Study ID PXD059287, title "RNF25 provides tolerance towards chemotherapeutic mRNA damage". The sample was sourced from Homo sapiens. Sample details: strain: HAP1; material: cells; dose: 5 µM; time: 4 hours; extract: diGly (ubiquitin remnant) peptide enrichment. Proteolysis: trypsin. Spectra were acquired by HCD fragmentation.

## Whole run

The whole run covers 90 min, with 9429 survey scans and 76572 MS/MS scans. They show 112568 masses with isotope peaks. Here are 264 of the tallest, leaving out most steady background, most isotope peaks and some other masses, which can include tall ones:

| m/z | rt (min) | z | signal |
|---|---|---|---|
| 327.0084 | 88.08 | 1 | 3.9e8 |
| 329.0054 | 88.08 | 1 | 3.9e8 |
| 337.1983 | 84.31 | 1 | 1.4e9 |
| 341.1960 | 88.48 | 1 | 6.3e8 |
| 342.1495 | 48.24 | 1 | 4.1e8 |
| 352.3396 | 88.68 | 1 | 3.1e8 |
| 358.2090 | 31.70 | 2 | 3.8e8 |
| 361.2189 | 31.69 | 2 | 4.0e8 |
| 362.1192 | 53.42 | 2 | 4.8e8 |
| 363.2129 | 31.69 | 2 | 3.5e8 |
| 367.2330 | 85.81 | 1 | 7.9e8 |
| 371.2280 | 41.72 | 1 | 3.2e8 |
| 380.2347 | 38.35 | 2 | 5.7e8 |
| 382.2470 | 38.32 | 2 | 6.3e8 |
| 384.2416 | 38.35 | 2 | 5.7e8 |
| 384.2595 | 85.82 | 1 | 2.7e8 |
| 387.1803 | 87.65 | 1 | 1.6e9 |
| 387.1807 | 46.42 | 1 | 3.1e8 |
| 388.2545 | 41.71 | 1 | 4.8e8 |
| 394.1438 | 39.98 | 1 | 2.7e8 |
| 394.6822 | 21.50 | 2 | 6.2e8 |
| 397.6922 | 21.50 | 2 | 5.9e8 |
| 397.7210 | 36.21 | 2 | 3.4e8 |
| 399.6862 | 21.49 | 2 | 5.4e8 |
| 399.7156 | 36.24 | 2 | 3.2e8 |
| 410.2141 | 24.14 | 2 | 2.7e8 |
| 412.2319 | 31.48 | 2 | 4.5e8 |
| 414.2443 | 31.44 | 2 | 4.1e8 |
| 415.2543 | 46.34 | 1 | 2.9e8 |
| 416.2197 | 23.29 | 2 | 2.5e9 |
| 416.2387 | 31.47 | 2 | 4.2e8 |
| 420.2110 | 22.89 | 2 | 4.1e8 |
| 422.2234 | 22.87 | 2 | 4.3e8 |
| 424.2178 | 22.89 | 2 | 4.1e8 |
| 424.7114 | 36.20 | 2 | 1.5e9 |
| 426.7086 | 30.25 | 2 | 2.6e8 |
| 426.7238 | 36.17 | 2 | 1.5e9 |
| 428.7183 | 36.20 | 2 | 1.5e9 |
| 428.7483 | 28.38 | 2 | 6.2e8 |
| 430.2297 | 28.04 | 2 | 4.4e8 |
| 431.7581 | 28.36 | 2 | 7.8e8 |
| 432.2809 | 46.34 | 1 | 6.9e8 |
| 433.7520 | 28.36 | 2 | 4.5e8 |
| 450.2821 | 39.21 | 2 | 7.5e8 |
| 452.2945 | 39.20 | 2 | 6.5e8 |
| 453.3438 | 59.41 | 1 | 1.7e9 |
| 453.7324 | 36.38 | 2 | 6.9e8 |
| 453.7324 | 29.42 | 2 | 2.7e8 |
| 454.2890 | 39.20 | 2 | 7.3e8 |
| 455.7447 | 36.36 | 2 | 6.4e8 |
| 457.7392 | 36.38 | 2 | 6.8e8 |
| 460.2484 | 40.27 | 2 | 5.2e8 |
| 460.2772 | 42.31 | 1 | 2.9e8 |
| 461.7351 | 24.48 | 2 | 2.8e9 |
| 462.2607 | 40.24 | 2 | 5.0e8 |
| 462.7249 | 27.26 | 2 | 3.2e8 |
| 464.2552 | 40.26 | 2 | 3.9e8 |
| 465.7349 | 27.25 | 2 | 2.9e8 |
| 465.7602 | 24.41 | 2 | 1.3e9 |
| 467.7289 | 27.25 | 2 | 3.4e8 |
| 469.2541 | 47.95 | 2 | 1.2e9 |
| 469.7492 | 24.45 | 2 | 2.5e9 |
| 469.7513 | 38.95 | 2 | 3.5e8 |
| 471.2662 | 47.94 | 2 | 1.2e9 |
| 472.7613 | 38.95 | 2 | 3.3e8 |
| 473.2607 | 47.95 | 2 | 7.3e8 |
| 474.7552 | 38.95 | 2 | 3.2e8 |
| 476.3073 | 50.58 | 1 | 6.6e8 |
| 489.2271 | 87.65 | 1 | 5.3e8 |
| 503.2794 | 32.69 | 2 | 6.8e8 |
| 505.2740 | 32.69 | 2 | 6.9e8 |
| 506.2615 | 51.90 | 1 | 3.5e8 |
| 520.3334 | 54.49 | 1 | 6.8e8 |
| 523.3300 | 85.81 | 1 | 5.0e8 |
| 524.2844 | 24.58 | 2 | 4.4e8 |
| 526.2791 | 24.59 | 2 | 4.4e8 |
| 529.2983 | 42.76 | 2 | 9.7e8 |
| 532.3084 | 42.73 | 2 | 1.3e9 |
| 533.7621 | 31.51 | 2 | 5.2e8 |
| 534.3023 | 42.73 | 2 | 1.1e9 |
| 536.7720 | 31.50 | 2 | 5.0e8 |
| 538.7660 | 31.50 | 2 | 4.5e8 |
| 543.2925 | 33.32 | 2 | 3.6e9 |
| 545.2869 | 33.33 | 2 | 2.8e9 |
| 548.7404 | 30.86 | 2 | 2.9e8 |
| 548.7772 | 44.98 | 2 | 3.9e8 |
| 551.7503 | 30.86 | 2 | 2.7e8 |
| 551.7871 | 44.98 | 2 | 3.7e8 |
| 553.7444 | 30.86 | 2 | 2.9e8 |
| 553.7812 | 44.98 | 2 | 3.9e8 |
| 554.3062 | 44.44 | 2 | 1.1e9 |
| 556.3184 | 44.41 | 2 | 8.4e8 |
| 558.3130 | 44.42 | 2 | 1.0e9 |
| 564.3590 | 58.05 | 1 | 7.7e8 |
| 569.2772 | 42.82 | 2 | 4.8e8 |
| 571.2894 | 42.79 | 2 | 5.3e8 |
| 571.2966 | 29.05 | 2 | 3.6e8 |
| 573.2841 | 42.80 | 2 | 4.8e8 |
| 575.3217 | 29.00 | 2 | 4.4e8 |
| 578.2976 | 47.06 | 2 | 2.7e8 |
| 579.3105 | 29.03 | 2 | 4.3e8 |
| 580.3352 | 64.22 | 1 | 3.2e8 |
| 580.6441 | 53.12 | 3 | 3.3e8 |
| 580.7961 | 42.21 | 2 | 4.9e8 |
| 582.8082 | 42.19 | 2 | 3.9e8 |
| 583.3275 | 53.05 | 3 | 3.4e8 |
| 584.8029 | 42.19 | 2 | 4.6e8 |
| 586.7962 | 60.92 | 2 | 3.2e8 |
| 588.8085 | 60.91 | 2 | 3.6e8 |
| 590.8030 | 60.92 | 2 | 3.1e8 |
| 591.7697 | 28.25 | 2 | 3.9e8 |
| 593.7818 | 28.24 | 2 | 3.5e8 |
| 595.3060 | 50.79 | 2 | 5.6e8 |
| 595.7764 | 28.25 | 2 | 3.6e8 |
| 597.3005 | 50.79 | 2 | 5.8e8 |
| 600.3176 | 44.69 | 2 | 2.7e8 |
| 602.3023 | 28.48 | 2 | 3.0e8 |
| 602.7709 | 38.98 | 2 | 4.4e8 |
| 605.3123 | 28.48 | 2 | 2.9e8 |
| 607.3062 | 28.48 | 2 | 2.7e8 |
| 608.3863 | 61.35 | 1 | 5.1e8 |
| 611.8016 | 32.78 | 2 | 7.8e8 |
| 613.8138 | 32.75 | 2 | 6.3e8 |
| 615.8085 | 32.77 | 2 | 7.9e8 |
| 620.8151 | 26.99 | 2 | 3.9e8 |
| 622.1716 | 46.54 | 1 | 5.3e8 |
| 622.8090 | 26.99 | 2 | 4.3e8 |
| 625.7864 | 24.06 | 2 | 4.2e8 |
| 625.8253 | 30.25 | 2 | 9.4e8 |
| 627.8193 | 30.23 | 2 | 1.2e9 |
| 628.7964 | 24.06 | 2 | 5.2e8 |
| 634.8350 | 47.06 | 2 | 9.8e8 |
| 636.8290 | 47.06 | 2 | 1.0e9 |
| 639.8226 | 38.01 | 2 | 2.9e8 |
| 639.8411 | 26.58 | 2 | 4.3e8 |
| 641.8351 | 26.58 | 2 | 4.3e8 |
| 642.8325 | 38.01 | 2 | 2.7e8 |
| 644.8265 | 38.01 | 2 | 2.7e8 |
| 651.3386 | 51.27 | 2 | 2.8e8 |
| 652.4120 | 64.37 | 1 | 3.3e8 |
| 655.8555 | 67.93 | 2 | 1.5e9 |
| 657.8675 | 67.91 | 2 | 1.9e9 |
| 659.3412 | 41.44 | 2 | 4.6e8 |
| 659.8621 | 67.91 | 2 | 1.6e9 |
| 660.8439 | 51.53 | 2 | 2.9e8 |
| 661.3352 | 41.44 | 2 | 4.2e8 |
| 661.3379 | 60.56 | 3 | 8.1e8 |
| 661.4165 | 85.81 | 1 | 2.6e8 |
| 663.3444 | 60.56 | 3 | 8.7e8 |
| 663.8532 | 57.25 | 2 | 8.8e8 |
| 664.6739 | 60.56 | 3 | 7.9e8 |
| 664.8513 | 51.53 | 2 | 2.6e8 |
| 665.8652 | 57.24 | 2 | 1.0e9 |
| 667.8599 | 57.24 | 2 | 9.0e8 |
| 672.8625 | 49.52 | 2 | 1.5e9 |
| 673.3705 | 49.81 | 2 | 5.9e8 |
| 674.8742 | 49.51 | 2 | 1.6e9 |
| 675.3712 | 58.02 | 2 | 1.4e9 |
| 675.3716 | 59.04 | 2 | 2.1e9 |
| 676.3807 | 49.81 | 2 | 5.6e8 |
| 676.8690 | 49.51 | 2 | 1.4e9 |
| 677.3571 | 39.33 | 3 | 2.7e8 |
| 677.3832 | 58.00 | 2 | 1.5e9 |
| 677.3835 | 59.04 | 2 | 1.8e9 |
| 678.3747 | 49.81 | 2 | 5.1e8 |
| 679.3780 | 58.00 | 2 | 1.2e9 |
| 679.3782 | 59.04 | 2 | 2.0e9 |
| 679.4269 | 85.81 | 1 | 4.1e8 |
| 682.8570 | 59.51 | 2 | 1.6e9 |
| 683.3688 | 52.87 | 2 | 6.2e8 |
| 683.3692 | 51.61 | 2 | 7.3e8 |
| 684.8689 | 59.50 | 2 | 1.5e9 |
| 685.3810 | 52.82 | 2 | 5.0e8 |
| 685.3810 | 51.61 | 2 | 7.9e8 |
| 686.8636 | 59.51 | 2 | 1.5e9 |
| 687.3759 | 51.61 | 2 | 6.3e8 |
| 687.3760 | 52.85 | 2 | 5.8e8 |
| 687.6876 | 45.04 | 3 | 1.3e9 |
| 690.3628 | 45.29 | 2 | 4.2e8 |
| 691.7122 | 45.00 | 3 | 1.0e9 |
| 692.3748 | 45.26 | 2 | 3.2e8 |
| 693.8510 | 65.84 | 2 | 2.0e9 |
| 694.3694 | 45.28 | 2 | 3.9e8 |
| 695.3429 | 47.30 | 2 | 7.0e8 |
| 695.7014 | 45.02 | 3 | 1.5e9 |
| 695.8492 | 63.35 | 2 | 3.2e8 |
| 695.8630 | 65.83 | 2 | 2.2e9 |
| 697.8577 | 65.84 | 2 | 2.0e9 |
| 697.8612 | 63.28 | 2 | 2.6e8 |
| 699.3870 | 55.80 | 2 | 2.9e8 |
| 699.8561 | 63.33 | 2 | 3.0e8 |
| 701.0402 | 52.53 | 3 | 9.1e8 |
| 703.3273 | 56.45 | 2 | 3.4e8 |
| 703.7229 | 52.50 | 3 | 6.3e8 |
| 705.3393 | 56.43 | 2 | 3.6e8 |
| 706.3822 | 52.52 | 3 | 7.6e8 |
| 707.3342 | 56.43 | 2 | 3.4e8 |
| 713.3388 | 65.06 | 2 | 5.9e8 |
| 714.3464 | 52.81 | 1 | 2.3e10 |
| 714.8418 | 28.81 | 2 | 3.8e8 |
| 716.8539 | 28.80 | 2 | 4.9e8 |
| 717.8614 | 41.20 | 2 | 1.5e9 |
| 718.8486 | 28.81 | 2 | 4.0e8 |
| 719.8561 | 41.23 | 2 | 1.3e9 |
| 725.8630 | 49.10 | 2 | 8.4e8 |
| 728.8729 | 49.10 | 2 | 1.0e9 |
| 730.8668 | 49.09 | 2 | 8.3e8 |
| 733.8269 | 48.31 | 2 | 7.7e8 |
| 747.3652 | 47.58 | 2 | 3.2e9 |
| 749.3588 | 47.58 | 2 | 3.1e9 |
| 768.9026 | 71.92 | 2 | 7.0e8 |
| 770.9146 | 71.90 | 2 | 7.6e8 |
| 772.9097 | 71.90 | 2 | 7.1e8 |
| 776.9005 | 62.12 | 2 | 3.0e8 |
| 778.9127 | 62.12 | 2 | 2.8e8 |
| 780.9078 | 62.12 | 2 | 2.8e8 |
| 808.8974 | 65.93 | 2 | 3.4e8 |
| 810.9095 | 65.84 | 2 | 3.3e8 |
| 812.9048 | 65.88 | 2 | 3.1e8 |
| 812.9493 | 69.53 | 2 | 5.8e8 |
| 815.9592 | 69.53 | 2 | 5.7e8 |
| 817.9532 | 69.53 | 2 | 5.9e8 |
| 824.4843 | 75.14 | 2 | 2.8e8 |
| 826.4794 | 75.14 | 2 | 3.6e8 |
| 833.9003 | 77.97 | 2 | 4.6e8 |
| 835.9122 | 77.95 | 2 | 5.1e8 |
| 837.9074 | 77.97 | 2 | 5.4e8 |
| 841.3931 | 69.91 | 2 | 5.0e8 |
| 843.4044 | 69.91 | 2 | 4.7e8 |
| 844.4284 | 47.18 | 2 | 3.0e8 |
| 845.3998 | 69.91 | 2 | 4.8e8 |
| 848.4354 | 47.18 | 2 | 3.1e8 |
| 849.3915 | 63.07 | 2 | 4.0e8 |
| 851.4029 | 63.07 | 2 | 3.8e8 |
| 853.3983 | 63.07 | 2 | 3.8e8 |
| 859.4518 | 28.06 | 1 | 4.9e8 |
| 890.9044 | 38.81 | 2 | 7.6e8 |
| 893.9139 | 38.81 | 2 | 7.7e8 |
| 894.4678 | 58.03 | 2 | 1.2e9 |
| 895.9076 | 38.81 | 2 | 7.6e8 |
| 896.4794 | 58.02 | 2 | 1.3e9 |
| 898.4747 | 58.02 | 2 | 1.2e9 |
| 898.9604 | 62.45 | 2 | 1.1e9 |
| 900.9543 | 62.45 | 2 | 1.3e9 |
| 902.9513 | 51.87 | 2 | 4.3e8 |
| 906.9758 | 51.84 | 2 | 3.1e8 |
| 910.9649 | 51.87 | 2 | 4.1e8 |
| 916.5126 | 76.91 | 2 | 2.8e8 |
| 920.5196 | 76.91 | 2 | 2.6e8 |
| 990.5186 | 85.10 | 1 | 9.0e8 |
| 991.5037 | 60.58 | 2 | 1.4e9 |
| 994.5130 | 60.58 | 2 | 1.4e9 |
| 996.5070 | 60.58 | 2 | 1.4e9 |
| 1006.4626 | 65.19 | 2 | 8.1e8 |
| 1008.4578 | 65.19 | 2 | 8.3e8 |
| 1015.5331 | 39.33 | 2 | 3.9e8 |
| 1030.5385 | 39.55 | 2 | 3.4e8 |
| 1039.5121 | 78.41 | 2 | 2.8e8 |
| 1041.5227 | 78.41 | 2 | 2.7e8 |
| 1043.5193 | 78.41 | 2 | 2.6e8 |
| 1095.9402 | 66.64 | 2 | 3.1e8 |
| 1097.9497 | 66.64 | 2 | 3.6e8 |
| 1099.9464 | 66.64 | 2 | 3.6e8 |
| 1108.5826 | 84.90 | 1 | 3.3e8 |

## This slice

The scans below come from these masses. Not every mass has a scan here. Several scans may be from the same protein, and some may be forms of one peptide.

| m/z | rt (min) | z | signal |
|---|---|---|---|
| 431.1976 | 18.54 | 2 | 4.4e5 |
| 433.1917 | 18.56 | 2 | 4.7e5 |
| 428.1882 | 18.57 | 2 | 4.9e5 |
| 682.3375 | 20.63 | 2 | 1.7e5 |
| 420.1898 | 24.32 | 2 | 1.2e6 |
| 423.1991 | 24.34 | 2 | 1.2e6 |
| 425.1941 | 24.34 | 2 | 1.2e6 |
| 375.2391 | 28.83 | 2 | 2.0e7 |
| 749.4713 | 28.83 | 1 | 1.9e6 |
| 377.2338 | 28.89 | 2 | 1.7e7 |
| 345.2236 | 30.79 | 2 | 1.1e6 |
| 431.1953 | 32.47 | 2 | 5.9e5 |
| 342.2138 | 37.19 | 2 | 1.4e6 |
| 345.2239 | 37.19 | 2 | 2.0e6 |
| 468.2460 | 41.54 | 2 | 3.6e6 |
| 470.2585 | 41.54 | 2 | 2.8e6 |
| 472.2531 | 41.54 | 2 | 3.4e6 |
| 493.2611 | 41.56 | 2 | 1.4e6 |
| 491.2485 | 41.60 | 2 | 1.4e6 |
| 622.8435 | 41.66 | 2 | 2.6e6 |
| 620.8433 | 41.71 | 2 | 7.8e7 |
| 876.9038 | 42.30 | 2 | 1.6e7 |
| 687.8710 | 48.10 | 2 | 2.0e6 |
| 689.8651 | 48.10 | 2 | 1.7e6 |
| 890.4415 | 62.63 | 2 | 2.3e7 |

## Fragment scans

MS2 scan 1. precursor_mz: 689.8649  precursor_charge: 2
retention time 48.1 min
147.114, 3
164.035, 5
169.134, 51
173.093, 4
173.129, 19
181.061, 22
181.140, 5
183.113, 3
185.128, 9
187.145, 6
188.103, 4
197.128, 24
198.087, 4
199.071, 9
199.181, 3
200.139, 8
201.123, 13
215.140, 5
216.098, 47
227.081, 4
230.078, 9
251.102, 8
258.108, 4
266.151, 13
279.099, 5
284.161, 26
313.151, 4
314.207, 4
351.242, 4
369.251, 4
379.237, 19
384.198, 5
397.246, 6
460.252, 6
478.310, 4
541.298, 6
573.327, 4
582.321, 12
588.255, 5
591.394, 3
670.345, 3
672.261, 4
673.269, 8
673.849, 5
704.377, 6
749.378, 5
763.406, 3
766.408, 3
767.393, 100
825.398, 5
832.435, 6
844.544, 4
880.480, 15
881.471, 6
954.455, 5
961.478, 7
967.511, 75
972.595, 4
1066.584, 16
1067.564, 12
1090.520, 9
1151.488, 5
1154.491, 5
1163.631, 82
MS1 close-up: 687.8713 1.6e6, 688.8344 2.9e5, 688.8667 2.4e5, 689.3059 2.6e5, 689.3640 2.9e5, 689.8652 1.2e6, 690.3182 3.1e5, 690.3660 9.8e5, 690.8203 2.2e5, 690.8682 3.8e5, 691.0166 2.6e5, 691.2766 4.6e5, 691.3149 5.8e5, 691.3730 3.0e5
Peaks accounted for: y1 +R[+10.0083] (185.13); y4 +ELN (541.30); y5 +E (670.35); y6 +P (767.39); y6++ (384.20); y7 +L (880.48); y8 +S (967.51); y9 +V (1066.58); y10 +P (1163.63); y10++ (582.32); b2 +SQ (216.10); b3 +P (313.15); y6-H2O (749.38); b2-H2O (198.09); b2-NH3 (199.07); a2 (188.10); int PV-CO (169.13); int SL-CO (173.13); int SL-H2O (183.11); int PV (197.13); int SL (201.12); int PVS-H2O (266.15); int PVS (284.16); int PVSL (397.25)
Best candidate: SQPVSLPEELNR[+10.0083]
ID confidence: 99%

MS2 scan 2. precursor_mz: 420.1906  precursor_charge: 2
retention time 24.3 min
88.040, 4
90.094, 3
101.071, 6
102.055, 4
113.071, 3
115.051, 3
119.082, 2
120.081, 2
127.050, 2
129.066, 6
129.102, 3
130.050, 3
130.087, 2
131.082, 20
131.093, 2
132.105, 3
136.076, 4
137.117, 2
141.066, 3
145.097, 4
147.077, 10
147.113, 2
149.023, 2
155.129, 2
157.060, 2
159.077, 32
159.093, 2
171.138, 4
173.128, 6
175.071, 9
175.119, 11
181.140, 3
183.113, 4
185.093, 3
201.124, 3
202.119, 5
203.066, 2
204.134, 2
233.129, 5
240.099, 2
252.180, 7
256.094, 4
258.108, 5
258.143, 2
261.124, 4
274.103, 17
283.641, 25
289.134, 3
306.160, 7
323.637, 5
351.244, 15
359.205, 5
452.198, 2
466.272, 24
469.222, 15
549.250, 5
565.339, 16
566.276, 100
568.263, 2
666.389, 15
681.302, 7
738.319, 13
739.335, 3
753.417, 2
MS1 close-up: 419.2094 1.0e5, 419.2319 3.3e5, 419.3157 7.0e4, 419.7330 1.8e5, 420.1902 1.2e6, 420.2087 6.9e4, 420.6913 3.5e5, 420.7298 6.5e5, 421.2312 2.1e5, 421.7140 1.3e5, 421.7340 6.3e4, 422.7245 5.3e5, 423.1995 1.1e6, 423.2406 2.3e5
Peaks accounted for: y1 +R (175.12); y2 +M (306.16); y3 +Y (469.22); y4 +P (566.28); y4++ (283.64); y5 +D (681.30); y6 +G (738.32); b2 +TG (159.08); b3 +D (274.10); y2-NH3 (289.13); y3-NH3 (452.20); y4-NH3 (549.25); b2-H2O (141.07); b3-H2O (256.09); a2 (131.08); int PY-CO (233.13); int PY (261.12); imm D (88.04); imm Y (136.08)
Best candidate: TGDPYMR
ID confidence: 99%

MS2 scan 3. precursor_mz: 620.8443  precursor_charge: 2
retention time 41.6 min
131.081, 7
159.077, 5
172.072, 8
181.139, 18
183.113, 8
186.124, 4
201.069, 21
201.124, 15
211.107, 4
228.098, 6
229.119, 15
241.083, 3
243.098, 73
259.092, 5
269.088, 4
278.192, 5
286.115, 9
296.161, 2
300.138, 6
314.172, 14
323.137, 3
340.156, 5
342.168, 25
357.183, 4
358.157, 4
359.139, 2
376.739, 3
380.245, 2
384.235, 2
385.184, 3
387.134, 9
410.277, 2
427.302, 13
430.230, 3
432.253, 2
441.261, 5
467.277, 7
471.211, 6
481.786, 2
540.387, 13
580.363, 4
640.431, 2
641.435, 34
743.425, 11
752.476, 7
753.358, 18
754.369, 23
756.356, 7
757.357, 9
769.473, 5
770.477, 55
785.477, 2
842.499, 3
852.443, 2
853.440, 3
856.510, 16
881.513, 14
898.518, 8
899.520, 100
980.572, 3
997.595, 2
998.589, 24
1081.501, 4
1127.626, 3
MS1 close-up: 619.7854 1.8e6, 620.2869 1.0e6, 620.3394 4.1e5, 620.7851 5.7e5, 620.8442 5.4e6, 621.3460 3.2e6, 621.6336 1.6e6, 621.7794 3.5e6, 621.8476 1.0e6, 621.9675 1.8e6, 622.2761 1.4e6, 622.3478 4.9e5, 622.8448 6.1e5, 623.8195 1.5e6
Peaks accounted for: y3 +TQK[+4.0251] (380.25); y4 +S (467.28); y5 +I (580.36); y6 +Y (743.43); y7 +L (856.51); b2 +GN (172.07); b3 +N (286.12); b4 +V (385.18); b3-NH3 (269.09)
Best candidate: GNNVLYISTQK[+4.0251]
ID confidence: 90%

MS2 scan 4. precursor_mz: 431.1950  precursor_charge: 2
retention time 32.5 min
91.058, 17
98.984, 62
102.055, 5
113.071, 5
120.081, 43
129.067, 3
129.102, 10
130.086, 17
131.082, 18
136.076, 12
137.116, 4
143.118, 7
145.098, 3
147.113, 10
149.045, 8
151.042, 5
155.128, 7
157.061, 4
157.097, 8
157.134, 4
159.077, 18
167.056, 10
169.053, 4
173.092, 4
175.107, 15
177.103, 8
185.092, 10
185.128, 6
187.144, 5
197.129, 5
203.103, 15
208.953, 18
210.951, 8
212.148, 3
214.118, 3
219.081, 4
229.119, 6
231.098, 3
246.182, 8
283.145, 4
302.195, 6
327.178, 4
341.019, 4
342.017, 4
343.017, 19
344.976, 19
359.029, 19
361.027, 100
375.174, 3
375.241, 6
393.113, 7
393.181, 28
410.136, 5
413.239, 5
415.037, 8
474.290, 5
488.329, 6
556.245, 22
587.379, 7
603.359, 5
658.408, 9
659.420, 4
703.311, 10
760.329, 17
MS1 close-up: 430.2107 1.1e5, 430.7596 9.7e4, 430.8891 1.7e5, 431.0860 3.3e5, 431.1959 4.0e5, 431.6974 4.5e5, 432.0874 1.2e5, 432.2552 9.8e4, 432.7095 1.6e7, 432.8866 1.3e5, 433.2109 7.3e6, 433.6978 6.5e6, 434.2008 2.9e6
Peaks accounted for: nothing assigned
Best candidate: not identified

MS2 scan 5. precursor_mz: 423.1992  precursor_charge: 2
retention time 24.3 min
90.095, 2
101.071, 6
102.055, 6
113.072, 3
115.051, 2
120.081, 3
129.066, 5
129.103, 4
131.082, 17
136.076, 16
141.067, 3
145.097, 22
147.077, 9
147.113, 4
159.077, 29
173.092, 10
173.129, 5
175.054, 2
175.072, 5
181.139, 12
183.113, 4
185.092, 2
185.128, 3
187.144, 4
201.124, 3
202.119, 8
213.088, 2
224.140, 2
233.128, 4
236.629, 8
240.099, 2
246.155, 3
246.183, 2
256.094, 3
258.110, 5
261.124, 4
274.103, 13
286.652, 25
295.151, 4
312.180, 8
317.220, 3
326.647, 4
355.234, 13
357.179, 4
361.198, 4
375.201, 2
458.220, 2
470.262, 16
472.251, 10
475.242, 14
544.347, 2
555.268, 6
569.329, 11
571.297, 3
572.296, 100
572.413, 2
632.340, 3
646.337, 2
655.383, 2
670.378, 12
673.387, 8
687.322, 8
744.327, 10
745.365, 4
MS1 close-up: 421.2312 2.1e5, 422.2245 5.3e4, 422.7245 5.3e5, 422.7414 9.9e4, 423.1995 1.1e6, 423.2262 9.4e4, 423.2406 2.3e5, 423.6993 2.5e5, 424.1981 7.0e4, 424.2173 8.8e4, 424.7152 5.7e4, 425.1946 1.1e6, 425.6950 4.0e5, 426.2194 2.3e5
Against scan 2, the neutral mass is about 6.02 Da heavier. The peaks in common include that scan's b2 and b3. Shifted by that mass, divided by the ion's charge: that scan's y1 to 181.14, y2 to 312.18, y3 to 475.24, y4 to 572.30, y4++ to 286.65.
Peaks accounted for: y1 +R[+6.0201] (181.14); y2 +M (312.18); y3 +Y (475.24); y4 +P (572.30); y4++ (286.65); y5 +D (687.32); b2 +TG (159.08); b3 +D (274.10); y2-NH3 (295.15); y3-NH3 (458.22); y4-NH3 (555.27); b2-H2O (141.07); b3-H2O (256.09); a2 (131.08); int DP-CO (185.09); int DP (213.09); int PY-CO (233.13); int PY (261.12); imm Y (136.08)
Best candidate: TGDPYMR[+6.0201]
ID confidence: 99%

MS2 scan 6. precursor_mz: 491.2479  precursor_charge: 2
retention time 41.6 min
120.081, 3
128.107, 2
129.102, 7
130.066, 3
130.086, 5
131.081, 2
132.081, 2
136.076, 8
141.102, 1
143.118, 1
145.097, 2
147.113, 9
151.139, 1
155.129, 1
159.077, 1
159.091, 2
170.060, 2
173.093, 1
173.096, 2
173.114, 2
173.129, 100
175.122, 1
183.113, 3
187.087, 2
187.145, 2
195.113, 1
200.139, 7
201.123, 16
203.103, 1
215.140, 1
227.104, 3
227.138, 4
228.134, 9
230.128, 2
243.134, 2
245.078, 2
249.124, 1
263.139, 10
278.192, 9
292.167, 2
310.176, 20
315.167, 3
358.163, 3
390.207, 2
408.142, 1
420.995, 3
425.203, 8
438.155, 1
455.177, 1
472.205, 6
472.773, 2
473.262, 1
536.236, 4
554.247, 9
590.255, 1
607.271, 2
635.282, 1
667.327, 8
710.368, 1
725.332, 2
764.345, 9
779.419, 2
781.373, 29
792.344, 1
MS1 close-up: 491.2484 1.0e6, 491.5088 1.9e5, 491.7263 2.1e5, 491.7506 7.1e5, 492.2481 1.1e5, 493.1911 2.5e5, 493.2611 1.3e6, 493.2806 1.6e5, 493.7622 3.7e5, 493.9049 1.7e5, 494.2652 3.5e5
Peaks accounted for: y1 +K (147.11); y2 +Y (310.18); y3 +D (425.20); y4 +E (554.25); y5 +L (667.33); y6 +N (781.37); b2 +SL (201.12); b3 +N (315.17); y1-H2O (129.10); y1-NH3 (130.09); y2-H2O (292.17); y4-H2O (536.24); y6-NH3 (764.35); b2-H2O (183.11); a2 (173.13); int LN-CO (200.14); int LE-CO (215.14); int LN (228.13); int LE (243.13); int ED (245.08); int LED (358.16); int EDY (408.14); int NLED (472.21); imm Y (136.08)
Best candidate: SLNLEDYK
ID confidence: 99%

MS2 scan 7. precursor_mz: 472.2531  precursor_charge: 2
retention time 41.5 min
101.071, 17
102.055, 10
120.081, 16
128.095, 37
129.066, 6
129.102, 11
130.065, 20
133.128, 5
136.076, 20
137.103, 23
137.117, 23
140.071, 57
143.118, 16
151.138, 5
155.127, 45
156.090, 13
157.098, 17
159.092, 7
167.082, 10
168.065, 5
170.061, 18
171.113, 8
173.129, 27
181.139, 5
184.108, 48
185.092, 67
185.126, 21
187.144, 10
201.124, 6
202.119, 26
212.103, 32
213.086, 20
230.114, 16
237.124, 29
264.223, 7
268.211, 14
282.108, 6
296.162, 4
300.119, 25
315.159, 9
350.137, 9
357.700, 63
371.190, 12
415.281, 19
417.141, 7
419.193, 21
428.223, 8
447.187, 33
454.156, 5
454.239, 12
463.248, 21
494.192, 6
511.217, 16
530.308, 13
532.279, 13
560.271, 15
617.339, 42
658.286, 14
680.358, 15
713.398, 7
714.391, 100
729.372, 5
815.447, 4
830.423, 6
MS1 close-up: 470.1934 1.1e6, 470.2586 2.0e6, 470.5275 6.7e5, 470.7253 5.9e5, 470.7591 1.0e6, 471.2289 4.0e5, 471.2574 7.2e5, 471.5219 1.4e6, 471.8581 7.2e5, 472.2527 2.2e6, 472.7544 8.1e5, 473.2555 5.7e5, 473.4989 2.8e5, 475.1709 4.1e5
Peaks accounted for: y1 +K[+8.0142] (155.13); y2 +L (268.21); y3 +F (415.28); y4 +D (530.31); y5 +S (617.34); y6 +P (714.39); y6++ (357.70); y7 +T (815.45); b2 +QT (230.11); y1-H2O (137.12); b2-H2O (212.10); b2-NH3 (213.09); b5-H2O (511.22); b6-H2O (658.29); a1 (101.07); a2 (202.12); p-H2O++ (463.25); int PSD-H2O (282.11); int PSD (300.12); int SDF (350.14); int PSDF (447.19); int PSDFL (560.27); imm F (120.08)
Best candidate: QTPSDFLK[+8.0142]
ID confidence: 99%

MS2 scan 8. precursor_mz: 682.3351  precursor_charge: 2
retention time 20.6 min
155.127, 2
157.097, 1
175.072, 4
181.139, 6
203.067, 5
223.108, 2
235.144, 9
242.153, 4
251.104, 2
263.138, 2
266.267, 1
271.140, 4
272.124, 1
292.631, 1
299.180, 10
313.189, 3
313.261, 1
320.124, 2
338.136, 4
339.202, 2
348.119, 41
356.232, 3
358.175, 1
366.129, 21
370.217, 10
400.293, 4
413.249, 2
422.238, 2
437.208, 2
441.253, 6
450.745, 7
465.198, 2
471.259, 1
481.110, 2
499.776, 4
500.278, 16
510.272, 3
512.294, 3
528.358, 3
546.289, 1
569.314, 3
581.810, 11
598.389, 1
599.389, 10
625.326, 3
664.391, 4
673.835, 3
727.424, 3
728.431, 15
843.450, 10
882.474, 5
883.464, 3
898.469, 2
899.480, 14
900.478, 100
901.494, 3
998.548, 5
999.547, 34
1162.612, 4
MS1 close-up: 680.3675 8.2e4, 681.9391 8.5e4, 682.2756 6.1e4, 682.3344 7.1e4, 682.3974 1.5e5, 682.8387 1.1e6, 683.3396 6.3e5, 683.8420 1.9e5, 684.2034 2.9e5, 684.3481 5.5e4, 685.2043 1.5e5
Peaks accounted for: nothing assigned
Best candidate: no peptide assigned

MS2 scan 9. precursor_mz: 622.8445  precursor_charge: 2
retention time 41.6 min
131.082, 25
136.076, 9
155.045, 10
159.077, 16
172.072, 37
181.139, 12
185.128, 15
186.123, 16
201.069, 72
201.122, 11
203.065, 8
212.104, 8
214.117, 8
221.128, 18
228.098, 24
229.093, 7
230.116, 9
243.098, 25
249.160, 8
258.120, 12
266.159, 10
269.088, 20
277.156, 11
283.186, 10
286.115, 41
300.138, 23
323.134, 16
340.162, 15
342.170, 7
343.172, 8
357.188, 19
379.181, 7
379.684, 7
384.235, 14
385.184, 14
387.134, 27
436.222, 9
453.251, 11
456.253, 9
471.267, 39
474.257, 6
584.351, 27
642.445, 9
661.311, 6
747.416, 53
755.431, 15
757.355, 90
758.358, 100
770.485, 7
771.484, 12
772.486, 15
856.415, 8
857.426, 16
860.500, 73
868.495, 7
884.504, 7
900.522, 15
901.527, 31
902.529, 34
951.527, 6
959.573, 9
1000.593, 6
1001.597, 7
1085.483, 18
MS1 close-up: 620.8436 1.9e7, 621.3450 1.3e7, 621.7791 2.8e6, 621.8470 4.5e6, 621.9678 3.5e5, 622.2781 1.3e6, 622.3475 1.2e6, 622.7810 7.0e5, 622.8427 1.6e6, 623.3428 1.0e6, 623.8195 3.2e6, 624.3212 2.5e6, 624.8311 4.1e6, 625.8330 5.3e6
Compared with scan 3, this peptide measures about 4.00 Da heavier. The peaks in common include that scan's b2, b3 and b4. Moved by the same mass: that scan's y3 to 384.24, y4 to 471.27, y5 to 584.35, y6 to 747.42, y7 to 860.50.
Peaks accounted for: y2 +QK[+8.0142] (283.19); y3 +T (384.24); y4 +S (471.27); y5 +I (584.35); y6 +Y (747.42); y7 +L (860.50); y8 +V (959.57); b2 +GN (172.07); b3 +N (286.12); b4 +V (385.18); y2-NH3 (266.16); y4-H2O (453.25); b2-NH3 (155.05); b3-NH3 (269.09); a3 (258.12); a4 (357.19); imm Y (136.08)
Best candidate: GNNVLYISTQK[+8.0142]
ID confidence: 99%

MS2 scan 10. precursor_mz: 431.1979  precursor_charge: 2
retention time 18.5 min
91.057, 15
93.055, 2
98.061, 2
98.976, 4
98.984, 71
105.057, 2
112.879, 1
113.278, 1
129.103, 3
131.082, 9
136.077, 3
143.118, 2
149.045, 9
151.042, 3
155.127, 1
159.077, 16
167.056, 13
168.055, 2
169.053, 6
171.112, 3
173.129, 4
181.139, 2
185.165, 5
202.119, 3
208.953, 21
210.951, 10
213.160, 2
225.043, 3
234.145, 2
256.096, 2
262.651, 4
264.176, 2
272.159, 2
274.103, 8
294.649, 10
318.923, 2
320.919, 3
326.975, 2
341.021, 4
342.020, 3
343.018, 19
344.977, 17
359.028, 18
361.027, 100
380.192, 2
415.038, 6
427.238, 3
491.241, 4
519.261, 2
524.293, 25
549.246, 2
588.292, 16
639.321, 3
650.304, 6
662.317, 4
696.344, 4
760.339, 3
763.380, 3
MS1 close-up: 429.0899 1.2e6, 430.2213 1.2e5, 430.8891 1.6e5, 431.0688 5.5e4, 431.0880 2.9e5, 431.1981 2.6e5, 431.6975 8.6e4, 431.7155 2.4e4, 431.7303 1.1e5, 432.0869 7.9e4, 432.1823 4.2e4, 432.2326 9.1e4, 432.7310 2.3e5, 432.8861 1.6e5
Against scan 5, the neutral mass is about 16.00 Da heavier. Shared peaks include scan 5's b2, b3 and y1. Moved by the same mass, divided by the ion's charge: scan 5's y3 to 491.24, y4 to 588.29, y4++ to 294.65.
Peaks accounted for: y1 +R[+6.0201] (181.14); y3 +YM[+15.9949] (491.24); y4 +P (588.29); y4++ (294.65); y6 +GD (760.34); b2 +TG (159.08); b3 +D (274.10); y2-CH4SO (264.18); y3-CH4SO (427.24); y4-CH4SO (524.29); y4-CH4SO++ (262.65); y5-CH4SO (639.32); y6-CH4SO (696.34); b3-H2O (256.10); a2 (131.08); imm Y (136.08)
Best candidate: TGDPYM[+15.9949]R[+6.0201]
ID confidence: 65%

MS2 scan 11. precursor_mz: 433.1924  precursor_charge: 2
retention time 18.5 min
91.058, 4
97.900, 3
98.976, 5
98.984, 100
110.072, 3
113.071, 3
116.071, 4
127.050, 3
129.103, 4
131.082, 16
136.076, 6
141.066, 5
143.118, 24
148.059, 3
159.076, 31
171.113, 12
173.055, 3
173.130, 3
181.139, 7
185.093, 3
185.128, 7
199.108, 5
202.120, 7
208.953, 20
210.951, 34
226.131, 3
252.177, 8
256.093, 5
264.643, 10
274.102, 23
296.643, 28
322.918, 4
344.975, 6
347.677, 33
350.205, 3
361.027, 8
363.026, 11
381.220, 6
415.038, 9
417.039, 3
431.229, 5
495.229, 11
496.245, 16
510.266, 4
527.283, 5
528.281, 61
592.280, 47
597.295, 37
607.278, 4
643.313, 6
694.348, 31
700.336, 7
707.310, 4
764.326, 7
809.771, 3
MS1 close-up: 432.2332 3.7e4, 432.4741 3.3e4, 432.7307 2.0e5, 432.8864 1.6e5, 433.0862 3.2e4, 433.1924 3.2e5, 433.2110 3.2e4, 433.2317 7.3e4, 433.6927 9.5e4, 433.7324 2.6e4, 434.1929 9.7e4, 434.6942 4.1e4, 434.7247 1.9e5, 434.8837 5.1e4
Against scan 2, the neutral mass is about 26.00 Da heavier. The peaks in common include that scan's b2 and b3. Moved by the same mass, divided by the ion's charge: that scan's y3 to 495.23, y4 to 592.28, y4++ to 296.64, y5 to 707.31, y6 to 764.33.
Peaks accounted for: y1 +R[+10.0083] (185.13); y3 +YM[+15.9949] (495.23); y4 +P (592.28); y4++ (296.64); y5 +D (707.31); y6 +G (764.33); b2 +TG (159.08); b3 +D (274.10); y3-CH4SO (431.23); y4-CH4SO (528.28); y4-CH4SO++ (264.64); b2-H2O (141.07); b3-H2O (256.09); a2 (131.08); imm Y (136.08)
Best candidate: TGDPYM[+15.9949]R[+10.0083]
ID confidence: 99%

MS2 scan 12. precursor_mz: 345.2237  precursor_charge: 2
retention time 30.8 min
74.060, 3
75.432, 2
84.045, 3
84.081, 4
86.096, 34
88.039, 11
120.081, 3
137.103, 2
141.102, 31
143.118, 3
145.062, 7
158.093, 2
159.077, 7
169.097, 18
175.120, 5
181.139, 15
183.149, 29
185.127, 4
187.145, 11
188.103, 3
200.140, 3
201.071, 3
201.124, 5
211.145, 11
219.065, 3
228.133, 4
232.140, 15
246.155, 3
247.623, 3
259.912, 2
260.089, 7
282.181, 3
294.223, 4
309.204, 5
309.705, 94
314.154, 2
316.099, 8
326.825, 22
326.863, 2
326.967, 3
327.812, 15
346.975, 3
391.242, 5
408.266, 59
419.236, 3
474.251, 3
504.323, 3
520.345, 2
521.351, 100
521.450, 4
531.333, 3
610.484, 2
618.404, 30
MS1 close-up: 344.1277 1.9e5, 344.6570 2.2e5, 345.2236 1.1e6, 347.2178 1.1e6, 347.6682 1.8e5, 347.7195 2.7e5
Peaks accounted for: y1 +R[+6.0201] (181.14); y4 +IGG (408.27); y5 +L (521.35); y6 +P (618.40); y6++ (309.71); b2 +AP (169.10); b3 +L (282.18); y4-NH3 (391.24); y5-NH3 (504.32); a2 (141.10); int PL-CO (183.15); int PL (211.15); int IGG (228.13); imm L/I (86.10)
Best candidate: APLIGGR[+6.0201]
ID confidence: 45%
Close rivals: APLLGGR[+6.0201] - 45%
The I/L forms fit the peaks equally well.

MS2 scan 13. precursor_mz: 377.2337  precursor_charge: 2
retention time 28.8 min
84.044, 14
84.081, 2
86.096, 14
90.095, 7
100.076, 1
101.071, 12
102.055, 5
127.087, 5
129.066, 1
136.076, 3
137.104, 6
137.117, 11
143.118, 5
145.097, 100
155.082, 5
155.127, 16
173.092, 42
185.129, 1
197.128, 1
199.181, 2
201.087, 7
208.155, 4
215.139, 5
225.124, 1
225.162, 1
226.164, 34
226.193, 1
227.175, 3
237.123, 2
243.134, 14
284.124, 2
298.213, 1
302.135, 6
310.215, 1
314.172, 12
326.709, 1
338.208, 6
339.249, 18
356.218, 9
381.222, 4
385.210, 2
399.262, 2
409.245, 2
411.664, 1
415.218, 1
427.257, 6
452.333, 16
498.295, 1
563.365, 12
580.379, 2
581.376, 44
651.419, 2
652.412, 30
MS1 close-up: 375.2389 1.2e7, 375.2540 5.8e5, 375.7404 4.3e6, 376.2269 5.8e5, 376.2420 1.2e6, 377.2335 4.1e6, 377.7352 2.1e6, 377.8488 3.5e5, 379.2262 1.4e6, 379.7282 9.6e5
Peaks accounted for: y1 +K[+8.0142] (155.13); y2 +A (226.16); y3 +L (339.25); y4 +L (452.33); y5 +E (581.38); y6 +A (652.41); y6++ (326.71); b2 +TA (173.09); b3 +E (302.14); b4 +L (415.22); y1-H2O (137.12); y2-H2O (208.16); y5-H2O (563.37); b2-H2O (155.08); b3-H2O (284.12); a2 (145.10); int LA (185.13); int LL-CO (199.18); int AE (201.09); int EL-CO (215.14); int EL-H2O (225.12); int LL (227.18); int EL (243.13); int LLA (298.21); int AEL (314.17); int ELL-H2O (338.21); int ELL (356.22); int AELL (427.26); imm E-H2O (84.04); imm L/I (86.10); imm E (102.06)
Best candidate: TAELLAK[+8.0142]
ID confidence: 99%

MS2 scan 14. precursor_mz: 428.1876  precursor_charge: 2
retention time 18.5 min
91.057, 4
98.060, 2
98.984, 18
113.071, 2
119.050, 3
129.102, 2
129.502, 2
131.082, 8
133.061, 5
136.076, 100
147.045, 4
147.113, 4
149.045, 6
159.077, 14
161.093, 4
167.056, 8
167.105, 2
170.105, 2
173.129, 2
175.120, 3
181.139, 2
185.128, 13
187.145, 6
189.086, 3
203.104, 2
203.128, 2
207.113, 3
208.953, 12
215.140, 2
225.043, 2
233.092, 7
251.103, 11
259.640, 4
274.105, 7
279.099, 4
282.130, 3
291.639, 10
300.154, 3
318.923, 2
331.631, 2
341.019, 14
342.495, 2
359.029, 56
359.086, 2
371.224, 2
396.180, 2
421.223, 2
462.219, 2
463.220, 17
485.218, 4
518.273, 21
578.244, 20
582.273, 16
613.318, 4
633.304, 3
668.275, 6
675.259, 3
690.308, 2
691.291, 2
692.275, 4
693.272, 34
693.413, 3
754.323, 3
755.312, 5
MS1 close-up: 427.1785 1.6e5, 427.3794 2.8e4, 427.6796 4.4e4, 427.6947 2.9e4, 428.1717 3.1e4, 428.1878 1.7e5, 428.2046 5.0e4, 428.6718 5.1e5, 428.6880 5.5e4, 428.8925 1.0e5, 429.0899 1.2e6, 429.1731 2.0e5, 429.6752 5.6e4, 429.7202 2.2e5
Compared with scan 11, this peptide measures about 10.01 Da lighter. The peaks in common include scan 11's b2 and b3. Shifted by that mass, divided by the ion's charge: that scan's y1 to 175.12, y3 to 485.22, y4 to 582.27, y4++ to 291.64, y6 to 754.32.
Peaks accounted for: y1 +R (175.12); y3 +YM[+15.9949] (485.22); y4 +P (582.27); y4++ (291.64); y6 +GD (754.32); b2 +TG (159.08); b3 +D (274.11); y3-CH4SO (421.22); y4-CH4SO (518.27); y4-CH4SO++ (259.64); y5-CH4SO (633.30); a2 (131.08); imm Y (136.08)
Best candidate: TGDPYM[+15.9949]R
ID confidence: 95%

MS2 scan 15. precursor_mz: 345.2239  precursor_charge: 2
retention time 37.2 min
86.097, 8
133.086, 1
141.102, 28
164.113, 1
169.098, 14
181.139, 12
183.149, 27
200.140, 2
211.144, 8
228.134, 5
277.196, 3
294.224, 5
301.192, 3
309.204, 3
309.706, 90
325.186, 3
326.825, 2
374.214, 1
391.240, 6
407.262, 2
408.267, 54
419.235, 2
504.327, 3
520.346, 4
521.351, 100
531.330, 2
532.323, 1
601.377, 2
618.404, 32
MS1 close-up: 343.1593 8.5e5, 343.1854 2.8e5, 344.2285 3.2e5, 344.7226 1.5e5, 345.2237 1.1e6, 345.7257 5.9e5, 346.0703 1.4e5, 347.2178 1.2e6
Peaks accounted for: y1 +R[+6.0201] (181.14); y4 +IGG (408.27); y5 +L (521.35); y6 +P (618.40); y6++ (309.71); b2 +AP (169.10); y1-NH3 (164.11); y4-NH3 (391.24); y5-NH3 (504.33); y6-NH3 (601.38); y6-NH3++ (301.19); a2 (141.10); int PL-CO (183.15); int PL (211.14); int IGG (228.13); imm L/I (86.10)
Best candidate: APLIGGR[+6.0201]
ID confidence: 50%
Close rivals: APLLGGR[+6.0201] - 50%
The I/L forms fit the peaks equally well.

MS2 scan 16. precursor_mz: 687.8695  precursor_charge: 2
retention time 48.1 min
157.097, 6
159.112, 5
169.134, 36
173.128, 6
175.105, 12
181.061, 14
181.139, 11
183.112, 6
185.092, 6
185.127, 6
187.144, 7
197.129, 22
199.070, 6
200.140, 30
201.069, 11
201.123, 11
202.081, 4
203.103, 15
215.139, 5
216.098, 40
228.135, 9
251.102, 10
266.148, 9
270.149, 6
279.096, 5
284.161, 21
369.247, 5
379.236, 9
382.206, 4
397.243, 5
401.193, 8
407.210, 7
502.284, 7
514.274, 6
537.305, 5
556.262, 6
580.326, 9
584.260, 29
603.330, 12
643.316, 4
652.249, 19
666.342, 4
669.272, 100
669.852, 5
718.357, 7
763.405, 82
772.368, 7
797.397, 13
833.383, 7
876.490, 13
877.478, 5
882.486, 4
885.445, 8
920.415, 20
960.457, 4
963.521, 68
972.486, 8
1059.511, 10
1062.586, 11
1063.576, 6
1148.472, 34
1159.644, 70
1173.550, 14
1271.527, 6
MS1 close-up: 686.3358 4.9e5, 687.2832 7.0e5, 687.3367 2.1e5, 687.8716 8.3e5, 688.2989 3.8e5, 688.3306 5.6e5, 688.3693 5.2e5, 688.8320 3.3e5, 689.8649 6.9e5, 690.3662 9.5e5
Against scan 1, this peptide measures about 3.99 Da lighter. Recurring here: scan 1's b2. Shifted by that mass, divided by the ion's charge: that scan's y1 to 181.14, y4 to 537.31, y6 to 763.41, y6++ to 382.21, y7 to 876.49.
Peaks accounted for: y1 +R[+6.0201] (181.14); y4 +ELN (537.31); y6 +PE (763.41); y6++ (382.21); y7 +L (876.49); y8 +S (963.52); y9 +V (1062.59); y10 +P (1159.64); y10++ (580.33); b2 +SQ (216.10); b2-NH3 (199.07); int PVS-H2O (266.15); int PVS (284.16); int PVSL (397.24)
Best candidate: SQPVSLPEELNR[+6.0201]
ID confidence: 99%

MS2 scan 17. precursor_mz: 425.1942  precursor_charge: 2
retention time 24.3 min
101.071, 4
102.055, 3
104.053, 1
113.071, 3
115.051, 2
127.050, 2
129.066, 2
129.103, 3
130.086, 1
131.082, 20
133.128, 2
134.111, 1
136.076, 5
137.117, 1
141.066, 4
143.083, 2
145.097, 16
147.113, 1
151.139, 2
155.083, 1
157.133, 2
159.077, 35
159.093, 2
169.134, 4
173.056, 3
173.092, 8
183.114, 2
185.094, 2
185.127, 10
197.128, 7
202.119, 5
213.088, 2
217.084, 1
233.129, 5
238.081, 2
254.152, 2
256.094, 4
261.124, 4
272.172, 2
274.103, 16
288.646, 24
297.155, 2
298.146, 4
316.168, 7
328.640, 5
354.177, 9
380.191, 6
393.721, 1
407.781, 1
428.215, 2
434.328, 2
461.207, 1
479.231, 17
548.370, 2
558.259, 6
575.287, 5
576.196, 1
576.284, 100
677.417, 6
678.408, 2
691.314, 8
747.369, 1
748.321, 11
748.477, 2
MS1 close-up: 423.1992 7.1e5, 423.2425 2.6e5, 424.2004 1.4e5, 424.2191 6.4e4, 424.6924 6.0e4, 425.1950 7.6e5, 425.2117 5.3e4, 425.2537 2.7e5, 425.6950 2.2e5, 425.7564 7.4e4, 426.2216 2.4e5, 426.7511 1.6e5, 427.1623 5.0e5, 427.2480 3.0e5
Against scan 2, the neutral mass is about 10.01 Da heavier. Shared peaks include scan 2's b2 and b3. Moved by the same mass, divided by the ion's charge: scan 2's y1 to 185.13, y2 to 316.17, y3 to 479.23, y4 to 576.28, y4++ to 288.65.
Peaks accounted for: y1 +R[+10.0083] (185.13); y2 +M (316.17); y3 +Y (479.23); y4 +P (576.28); y4++ (288.65); y5 +D (691.31); b2 +TG (159.08); b3 +D (274.10); b2-H2O (141.07); b3-H2O (256.09); a2 (131.08); int GD (173.06); int DP-CO (185.09); int DP (213.09); int PY-CO (233.13); int PY (261.12); imm M (104.05); imm Y (136.08)
Best candidate: TGDPYMR[+10.0083]
ID confidence: 99%

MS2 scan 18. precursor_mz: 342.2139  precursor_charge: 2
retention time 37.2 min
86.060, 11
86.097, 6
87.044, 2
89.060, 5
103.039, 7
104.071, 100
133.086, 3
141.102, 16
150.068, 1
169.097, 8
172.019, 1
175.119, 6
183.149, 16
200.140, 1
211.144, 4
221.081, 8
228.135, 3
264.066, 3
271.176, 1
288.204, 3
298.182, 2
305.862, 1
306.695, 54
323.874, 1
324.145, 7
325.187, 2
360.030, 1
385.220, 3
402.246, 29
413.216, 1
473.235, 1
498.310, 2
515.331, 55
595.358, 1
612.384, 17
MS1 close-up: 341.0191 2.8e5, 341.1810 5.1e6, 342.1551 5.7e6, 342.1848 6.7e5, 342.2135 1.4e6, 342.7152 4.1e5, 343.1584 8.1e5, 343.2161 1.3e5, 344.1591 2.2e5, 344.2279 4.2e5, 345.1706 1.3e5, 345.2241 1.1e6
Peaks accounted for: y1 +R (175.12); y4 +IGG (402.25); y5 +L (515.33); y6 +P (612.38); y6++ (306.70); b2 +AP (169.10); y4-NH3 (385.22); y6-NH3 (595.36); y6-NH3++ (298.18); a2 (141.10); int PL-CO (183.15); int PL (211.14); int IGG (228.14); imm L/I (86.10)
Best candidate: APLIGGR
ID confidence: 45%
Close rivals: APLLGGR - 45%
The I/L forms fit the peaks equally well.

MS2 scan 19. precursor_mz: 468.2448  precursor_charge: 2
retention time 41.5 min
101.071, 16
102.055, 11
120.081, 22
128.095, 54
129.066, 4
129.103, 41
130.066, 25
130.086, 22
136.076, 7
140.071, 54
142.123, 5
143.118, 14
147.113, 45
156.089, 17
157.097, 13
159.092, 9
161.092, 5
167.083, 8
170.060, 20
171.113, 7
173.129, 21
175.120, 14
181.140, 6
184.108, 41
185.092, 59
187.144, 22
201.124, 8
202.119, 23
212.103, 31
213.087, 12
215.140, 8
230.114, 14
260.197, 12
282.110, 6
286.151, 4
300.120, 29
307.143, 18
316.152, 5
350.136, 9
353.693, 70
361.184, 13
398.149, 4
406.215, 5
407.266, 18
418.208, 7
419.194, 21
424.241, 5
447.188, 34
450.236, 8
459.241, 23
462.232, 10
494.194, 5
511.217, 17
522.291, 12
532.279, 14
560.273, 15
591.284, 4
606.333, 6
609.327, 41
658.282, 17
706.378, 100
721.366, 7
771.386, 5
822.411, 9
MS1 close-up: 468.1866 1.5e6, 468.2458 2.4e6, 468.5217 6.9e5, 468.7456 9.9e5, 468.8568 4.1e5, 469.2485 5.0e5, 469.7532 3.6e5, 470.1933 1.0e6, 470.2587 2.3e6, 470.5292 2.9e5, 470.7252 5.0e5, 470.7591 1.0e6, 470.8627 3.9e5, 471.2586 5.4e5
Against scan 7, this peptide measures about 8.02 Da lighter. The peaks in common include that scan's b2. Moved by the same mass: that scan's y1 to 147.11, y2 to 260.20, y3 to 407.27, y4 to 522.29, y5 to 609.33.
Peaks accounted for: y1 +K (147.11); y2 +L (260.20); y3 +F (407.27); y4 +D (522.29); y5 +S (609.33); y6 +P (706.38); y6++ (353.69); b2 +QT (230.11); y1-H2O (129.10); y1-NH3 (130.09); b2-H2O (212.10); b2-NH3 (213.09); b5-H2O (511.22); b6-H2O (658.28); a1 (101.07); a2 (202.12); p-H2O++ (459.24); int PS-CO (157.10); int PS-H2O (167.08); int PS (185.09); int PSD-H2O (282.11); int PSD (300.12); int SDF (350.14); int PSDF (447.19); int PSDFL (560.27); imm F (120.08)
Best candidate: QTPSDFLK
ID confidence: 99%

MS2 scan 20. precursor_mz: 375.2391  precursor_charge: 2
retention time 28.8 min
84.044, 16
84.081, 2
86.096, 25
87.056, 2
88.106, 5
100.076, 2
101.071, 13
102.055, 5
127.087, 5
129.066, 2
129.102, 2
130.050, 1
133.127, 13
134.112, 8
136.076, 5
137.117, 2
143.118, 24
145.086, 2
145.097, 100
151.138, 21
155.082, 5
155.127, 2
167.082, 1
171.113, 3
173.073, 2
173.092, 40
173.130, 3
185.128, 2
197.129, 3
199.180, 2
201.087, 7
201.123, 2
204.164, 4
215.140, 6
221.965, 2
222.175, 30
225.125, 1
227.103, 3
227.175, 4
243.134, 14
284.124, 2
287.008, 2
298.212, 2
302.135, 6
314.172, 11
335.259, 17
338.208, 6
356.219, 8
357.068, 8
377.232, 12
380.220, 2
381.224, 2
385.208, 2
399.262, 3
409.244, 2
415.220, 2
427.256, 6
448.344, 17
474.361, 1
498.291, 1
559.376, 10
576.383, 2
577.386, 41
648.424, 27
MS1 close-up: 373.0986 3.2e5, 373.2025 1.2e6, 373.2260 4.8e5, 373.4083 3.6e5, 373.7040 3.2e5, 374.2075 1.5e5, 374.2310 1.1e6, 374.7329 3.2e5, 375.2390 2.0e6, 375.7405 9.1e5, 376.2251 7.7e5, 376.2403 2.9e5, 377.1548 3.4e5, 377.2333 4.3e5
Relative to scan 13, this peptide measures about 3.99 Da lighter. Recurring here: scan 13's b2, b3 and b4. Moved by the same mass: scan 13's y1 to 151.14, y2 to 222.18, y3 to 335.26, y4 to 448.34, y5 to 577.39.
Peaks accounted for: y1 +K[+4.0251] (151.14); y2 +A (222.18); y3 +L (335.26); y4 +L (448.34); y5 +E (577.39); y6 +A (648.42); b2 +TA (173.09); b3 +E (302.14); b4 +L (415.22); y1-H2O (133.13); y1-NH3 (134.11); y2-H2O (204.16); y5-H2O (559.38); b2-H2O (155.08); b3-H2O (284.12); a2 (145.10); int LA (185.13); int LL-CO (199.18); int AE (201.09); int EL-CO (215.14); int EL-H2O (225.13); int LL (227.18); int EL (243.13); int LLA (298.21); int AEL (314.17); int ELL-H2O (338.21); int ELL (356.22); int AELL (427.26); imm E-H2O (84.04); imm L/I (86.10); imm E (102.06)
Best candidate: TAELLAK[+4.0251]
ID confidence: 99%

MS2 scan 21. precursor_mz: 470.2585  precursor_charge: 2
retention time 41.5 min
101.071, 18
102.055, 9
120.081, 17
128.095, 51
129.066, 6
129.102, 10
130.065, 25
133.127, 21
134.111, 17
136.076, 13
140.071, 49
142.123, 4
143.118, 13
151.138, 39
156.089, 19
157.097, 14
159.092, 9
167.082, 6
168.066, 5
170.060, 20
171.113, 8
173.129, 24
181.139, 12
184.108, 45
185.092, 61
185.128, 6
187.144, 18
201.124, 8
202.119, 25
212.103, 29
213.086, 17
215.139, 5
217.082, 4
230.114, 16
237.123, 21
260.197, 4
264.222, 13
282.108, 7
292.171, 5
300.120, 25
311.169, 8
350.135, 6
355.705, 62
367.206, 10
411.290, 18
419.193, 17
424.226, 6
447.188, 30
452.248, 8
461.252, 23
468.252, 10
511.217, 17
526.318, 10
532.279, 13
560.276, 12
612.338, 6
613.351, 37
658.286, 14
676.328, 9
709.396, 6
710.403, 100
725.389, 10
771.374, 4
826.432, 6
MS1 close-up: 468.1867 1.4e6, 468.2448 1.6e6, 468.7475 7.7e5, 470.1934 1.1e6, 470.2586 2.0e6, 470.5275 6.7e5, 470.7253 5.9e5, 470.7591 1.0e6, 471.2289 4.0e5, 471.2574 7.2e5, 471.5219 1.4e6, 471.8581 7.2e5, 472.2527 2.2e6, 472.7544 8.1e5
Against scan 19, this peptide measures about 4.03 Da heavier. Recurring here: scan 19's b2. Moved by the same mass: that scan's y1 to 151.14, y2 to 264.22, y3 to 411.29, y4 to 526.32, y5 to 613.35.
Peaks accounted for: y1 +K[+4.0251] (151.14); y2 +L (264.22); y3 +F (411.29); y4 +D (526.32); y5 +S (613.35); y6 +P (710.40); y6++ (355.71); b2 +QT (230.11); y1-H2O (133.13); y1-NH3 (134.11); b2-H2O (212.10); b2-NH3 (213.09); b5-H2O (511.22); b6-H2O (658.29); b7-H2O (771.37); a1 (101.07); a2 (202.12); p-H2O++ (461.25); int PS-CO (157.10); int PS-H2O (167.08); int PS (185.09); int PSD-H2O (282.11); int PSD (300.12); int SDF (350.14); int PSDF (447.19); int PSDFL (560.28); imm F (120.08)
Best candidate: QTPSDFLK[+4.0251]
ID confidence: 99%

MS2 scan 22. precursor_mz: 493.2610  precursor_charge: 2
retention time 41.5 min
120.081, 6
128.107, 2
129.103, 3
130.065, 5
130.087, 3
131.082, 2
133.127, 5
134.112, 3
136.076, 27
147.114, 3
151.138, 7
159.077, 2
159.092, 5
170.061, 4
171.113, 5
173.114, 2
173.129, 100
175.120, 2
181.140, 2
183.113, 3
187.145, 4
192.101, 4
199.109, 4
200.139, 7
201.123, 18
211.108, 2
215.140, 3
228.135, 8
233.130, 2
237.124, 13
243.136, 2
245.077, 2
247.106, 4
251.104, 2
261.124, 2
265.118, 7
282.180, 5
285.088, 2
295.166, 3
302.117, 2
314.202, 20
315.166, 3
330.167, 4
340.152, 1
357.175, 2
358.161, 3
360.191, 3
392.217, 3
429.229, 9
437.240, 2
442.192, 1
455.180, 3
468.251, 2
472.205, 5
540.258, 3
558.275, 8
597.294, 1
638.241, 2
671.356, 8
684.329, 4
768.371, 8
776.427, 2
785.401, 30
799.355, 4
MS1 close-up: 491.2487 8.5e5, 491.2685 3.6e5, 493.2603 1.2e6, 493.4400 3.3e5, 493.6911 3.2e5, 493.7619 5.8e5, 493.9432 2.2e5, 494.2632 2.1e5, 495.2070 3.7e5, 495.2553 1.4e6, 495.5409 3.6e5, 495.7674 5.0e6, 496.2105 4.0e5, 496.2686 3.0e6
Relative to scan 6, the neutral mass is about 4.03 Da heavier. Recurring here: scan 6's b2 and b3. Shifted by that mass: that scan's y1 to 151.14, y2 to 314.20, y3 to 429.23, y4 to 558.28, y5 to 671.36.
Peaks accounted for: y1 +K[+4.0251] (151.14); y2 +Y (314.20); y3 +D (429.23); y4 +E (558.28); y5 +L (671.36); y6 +N (785.40); b2 +SL (201.12); b3 +N (315.17); y1-H2O (133.13); y1-NH3 (134.11); y4-H2O (540.26); y6-NH3 (768.37); b2-H2O (183.11); a2 (173.13); int LN-CO (200.14); int LE-CO (215.14); int LN (228.14); int LE (243.14); int ED (245.08); int LED-H2O (340.15); int NLE (357.18); int LED (358.16); int NLED (472.21); imm Y (136.08)
Best candidate: SLNLEDYK[+4.0251]
ID confidence: 99%

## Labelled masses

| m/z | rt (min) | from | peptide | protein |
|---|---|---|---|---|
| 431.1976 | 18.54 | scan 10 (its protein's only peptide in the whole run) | TGDPYM[+15.9949]R[+6.0201] (uncertain) | TUBGCP3, if the peptide is right (rests on one peptide) |
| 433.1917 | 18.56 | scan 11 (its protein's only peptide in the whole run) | TGDPYM[+15.9949]R[+10.0083] | TUBGCP3 (rests on one peptide) |
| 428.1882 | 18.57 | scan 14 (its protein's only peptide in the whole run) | TGDPYM[+15.9949]R | TUBGCP3 (rests on one peptide) |
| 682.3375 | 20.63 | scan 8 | unknown | - |
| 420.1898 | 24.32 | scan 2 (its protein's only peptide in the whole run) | TGDPYMR | TUBGCP3 (rests on one peptide) |
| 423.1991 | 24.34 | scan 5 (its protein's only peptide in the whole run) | TGDPYMR[+6.0201] | TUBGCP3 (rests on one peptide) |
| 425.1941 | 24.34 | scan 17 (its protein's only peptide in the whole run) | TGDPYMR[+10.0083] | TUBGCP3 (rests on one peptide) |
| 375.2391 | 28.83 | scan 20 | TAELLAK[+4.0251] | RTF1 |
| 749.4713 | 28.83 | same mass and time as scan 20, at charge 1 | TAELLAK[+4.0251] | RTF1 |
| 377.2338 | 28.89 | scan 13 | TAELLAK[+8.0142] | RTF1 |
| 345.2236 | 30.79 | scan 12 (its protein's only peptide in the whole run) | APLIGGR[+6.0201] (I or L uncertain) | PPP1R16B (or a close relative) (rests on one peptide) |
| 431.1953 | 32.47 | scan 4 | unknown | - |
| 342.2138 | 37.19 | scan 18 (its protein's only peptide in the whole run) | APLIGGR (I or L uncertain) | PPP1R16B (or a close relative) (rests on one peptide) |
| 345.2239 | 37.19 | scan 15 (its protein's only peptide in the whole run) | APLIGGR[+6.0201] (I or L uncertain) | PPP1R16B (or a close relative) (rests on one peptide) |
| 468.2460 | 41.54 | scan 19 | QTPSDFLK | LSM6 |
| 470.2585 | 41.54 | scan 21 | QTPSDFLK[+4.0251] | LSM6 |
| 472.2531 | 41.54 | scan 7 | QTPSDFLK[+8.0142] | LSM6 |
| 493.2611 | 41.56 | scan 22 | SLNLEDYK[+4.0251] | RTF1 |
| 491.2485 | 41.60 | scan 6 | SLNLEDYK | RTF1 |
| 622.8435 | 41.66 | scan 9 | GNNVLYISTQK[+8.0142] | LSM6 |
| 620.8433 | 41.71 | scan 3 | GNNVLYISTQK[+4.0251] | LSM6 |
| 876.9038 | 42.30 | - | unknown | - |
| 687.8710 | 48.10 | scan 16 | SQPVSLPEELNR[+6.0201] | RTF1 |
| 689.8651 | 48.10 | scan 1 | SQPVSLPEELNR[+10.0083] | RTF1 |
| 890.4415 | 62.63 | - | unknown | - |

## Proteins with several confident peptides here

- Scans 1, 6, 13, 16, 20 and 22: 3 peptides of RNA polymerase-associated protein RTF1 homolog (RTF1, Q92541). These scans cover residues 296-302, 350-361 and 697-704 of its 710 residues.
- Scans 3, 7, 9, 19 and 21: 2 peptides of U6 snRNA-associated Sm-like protein LSm6 (LSM6, P62312). These scans cover residues 6-13 and 67-77 of its 80 residues.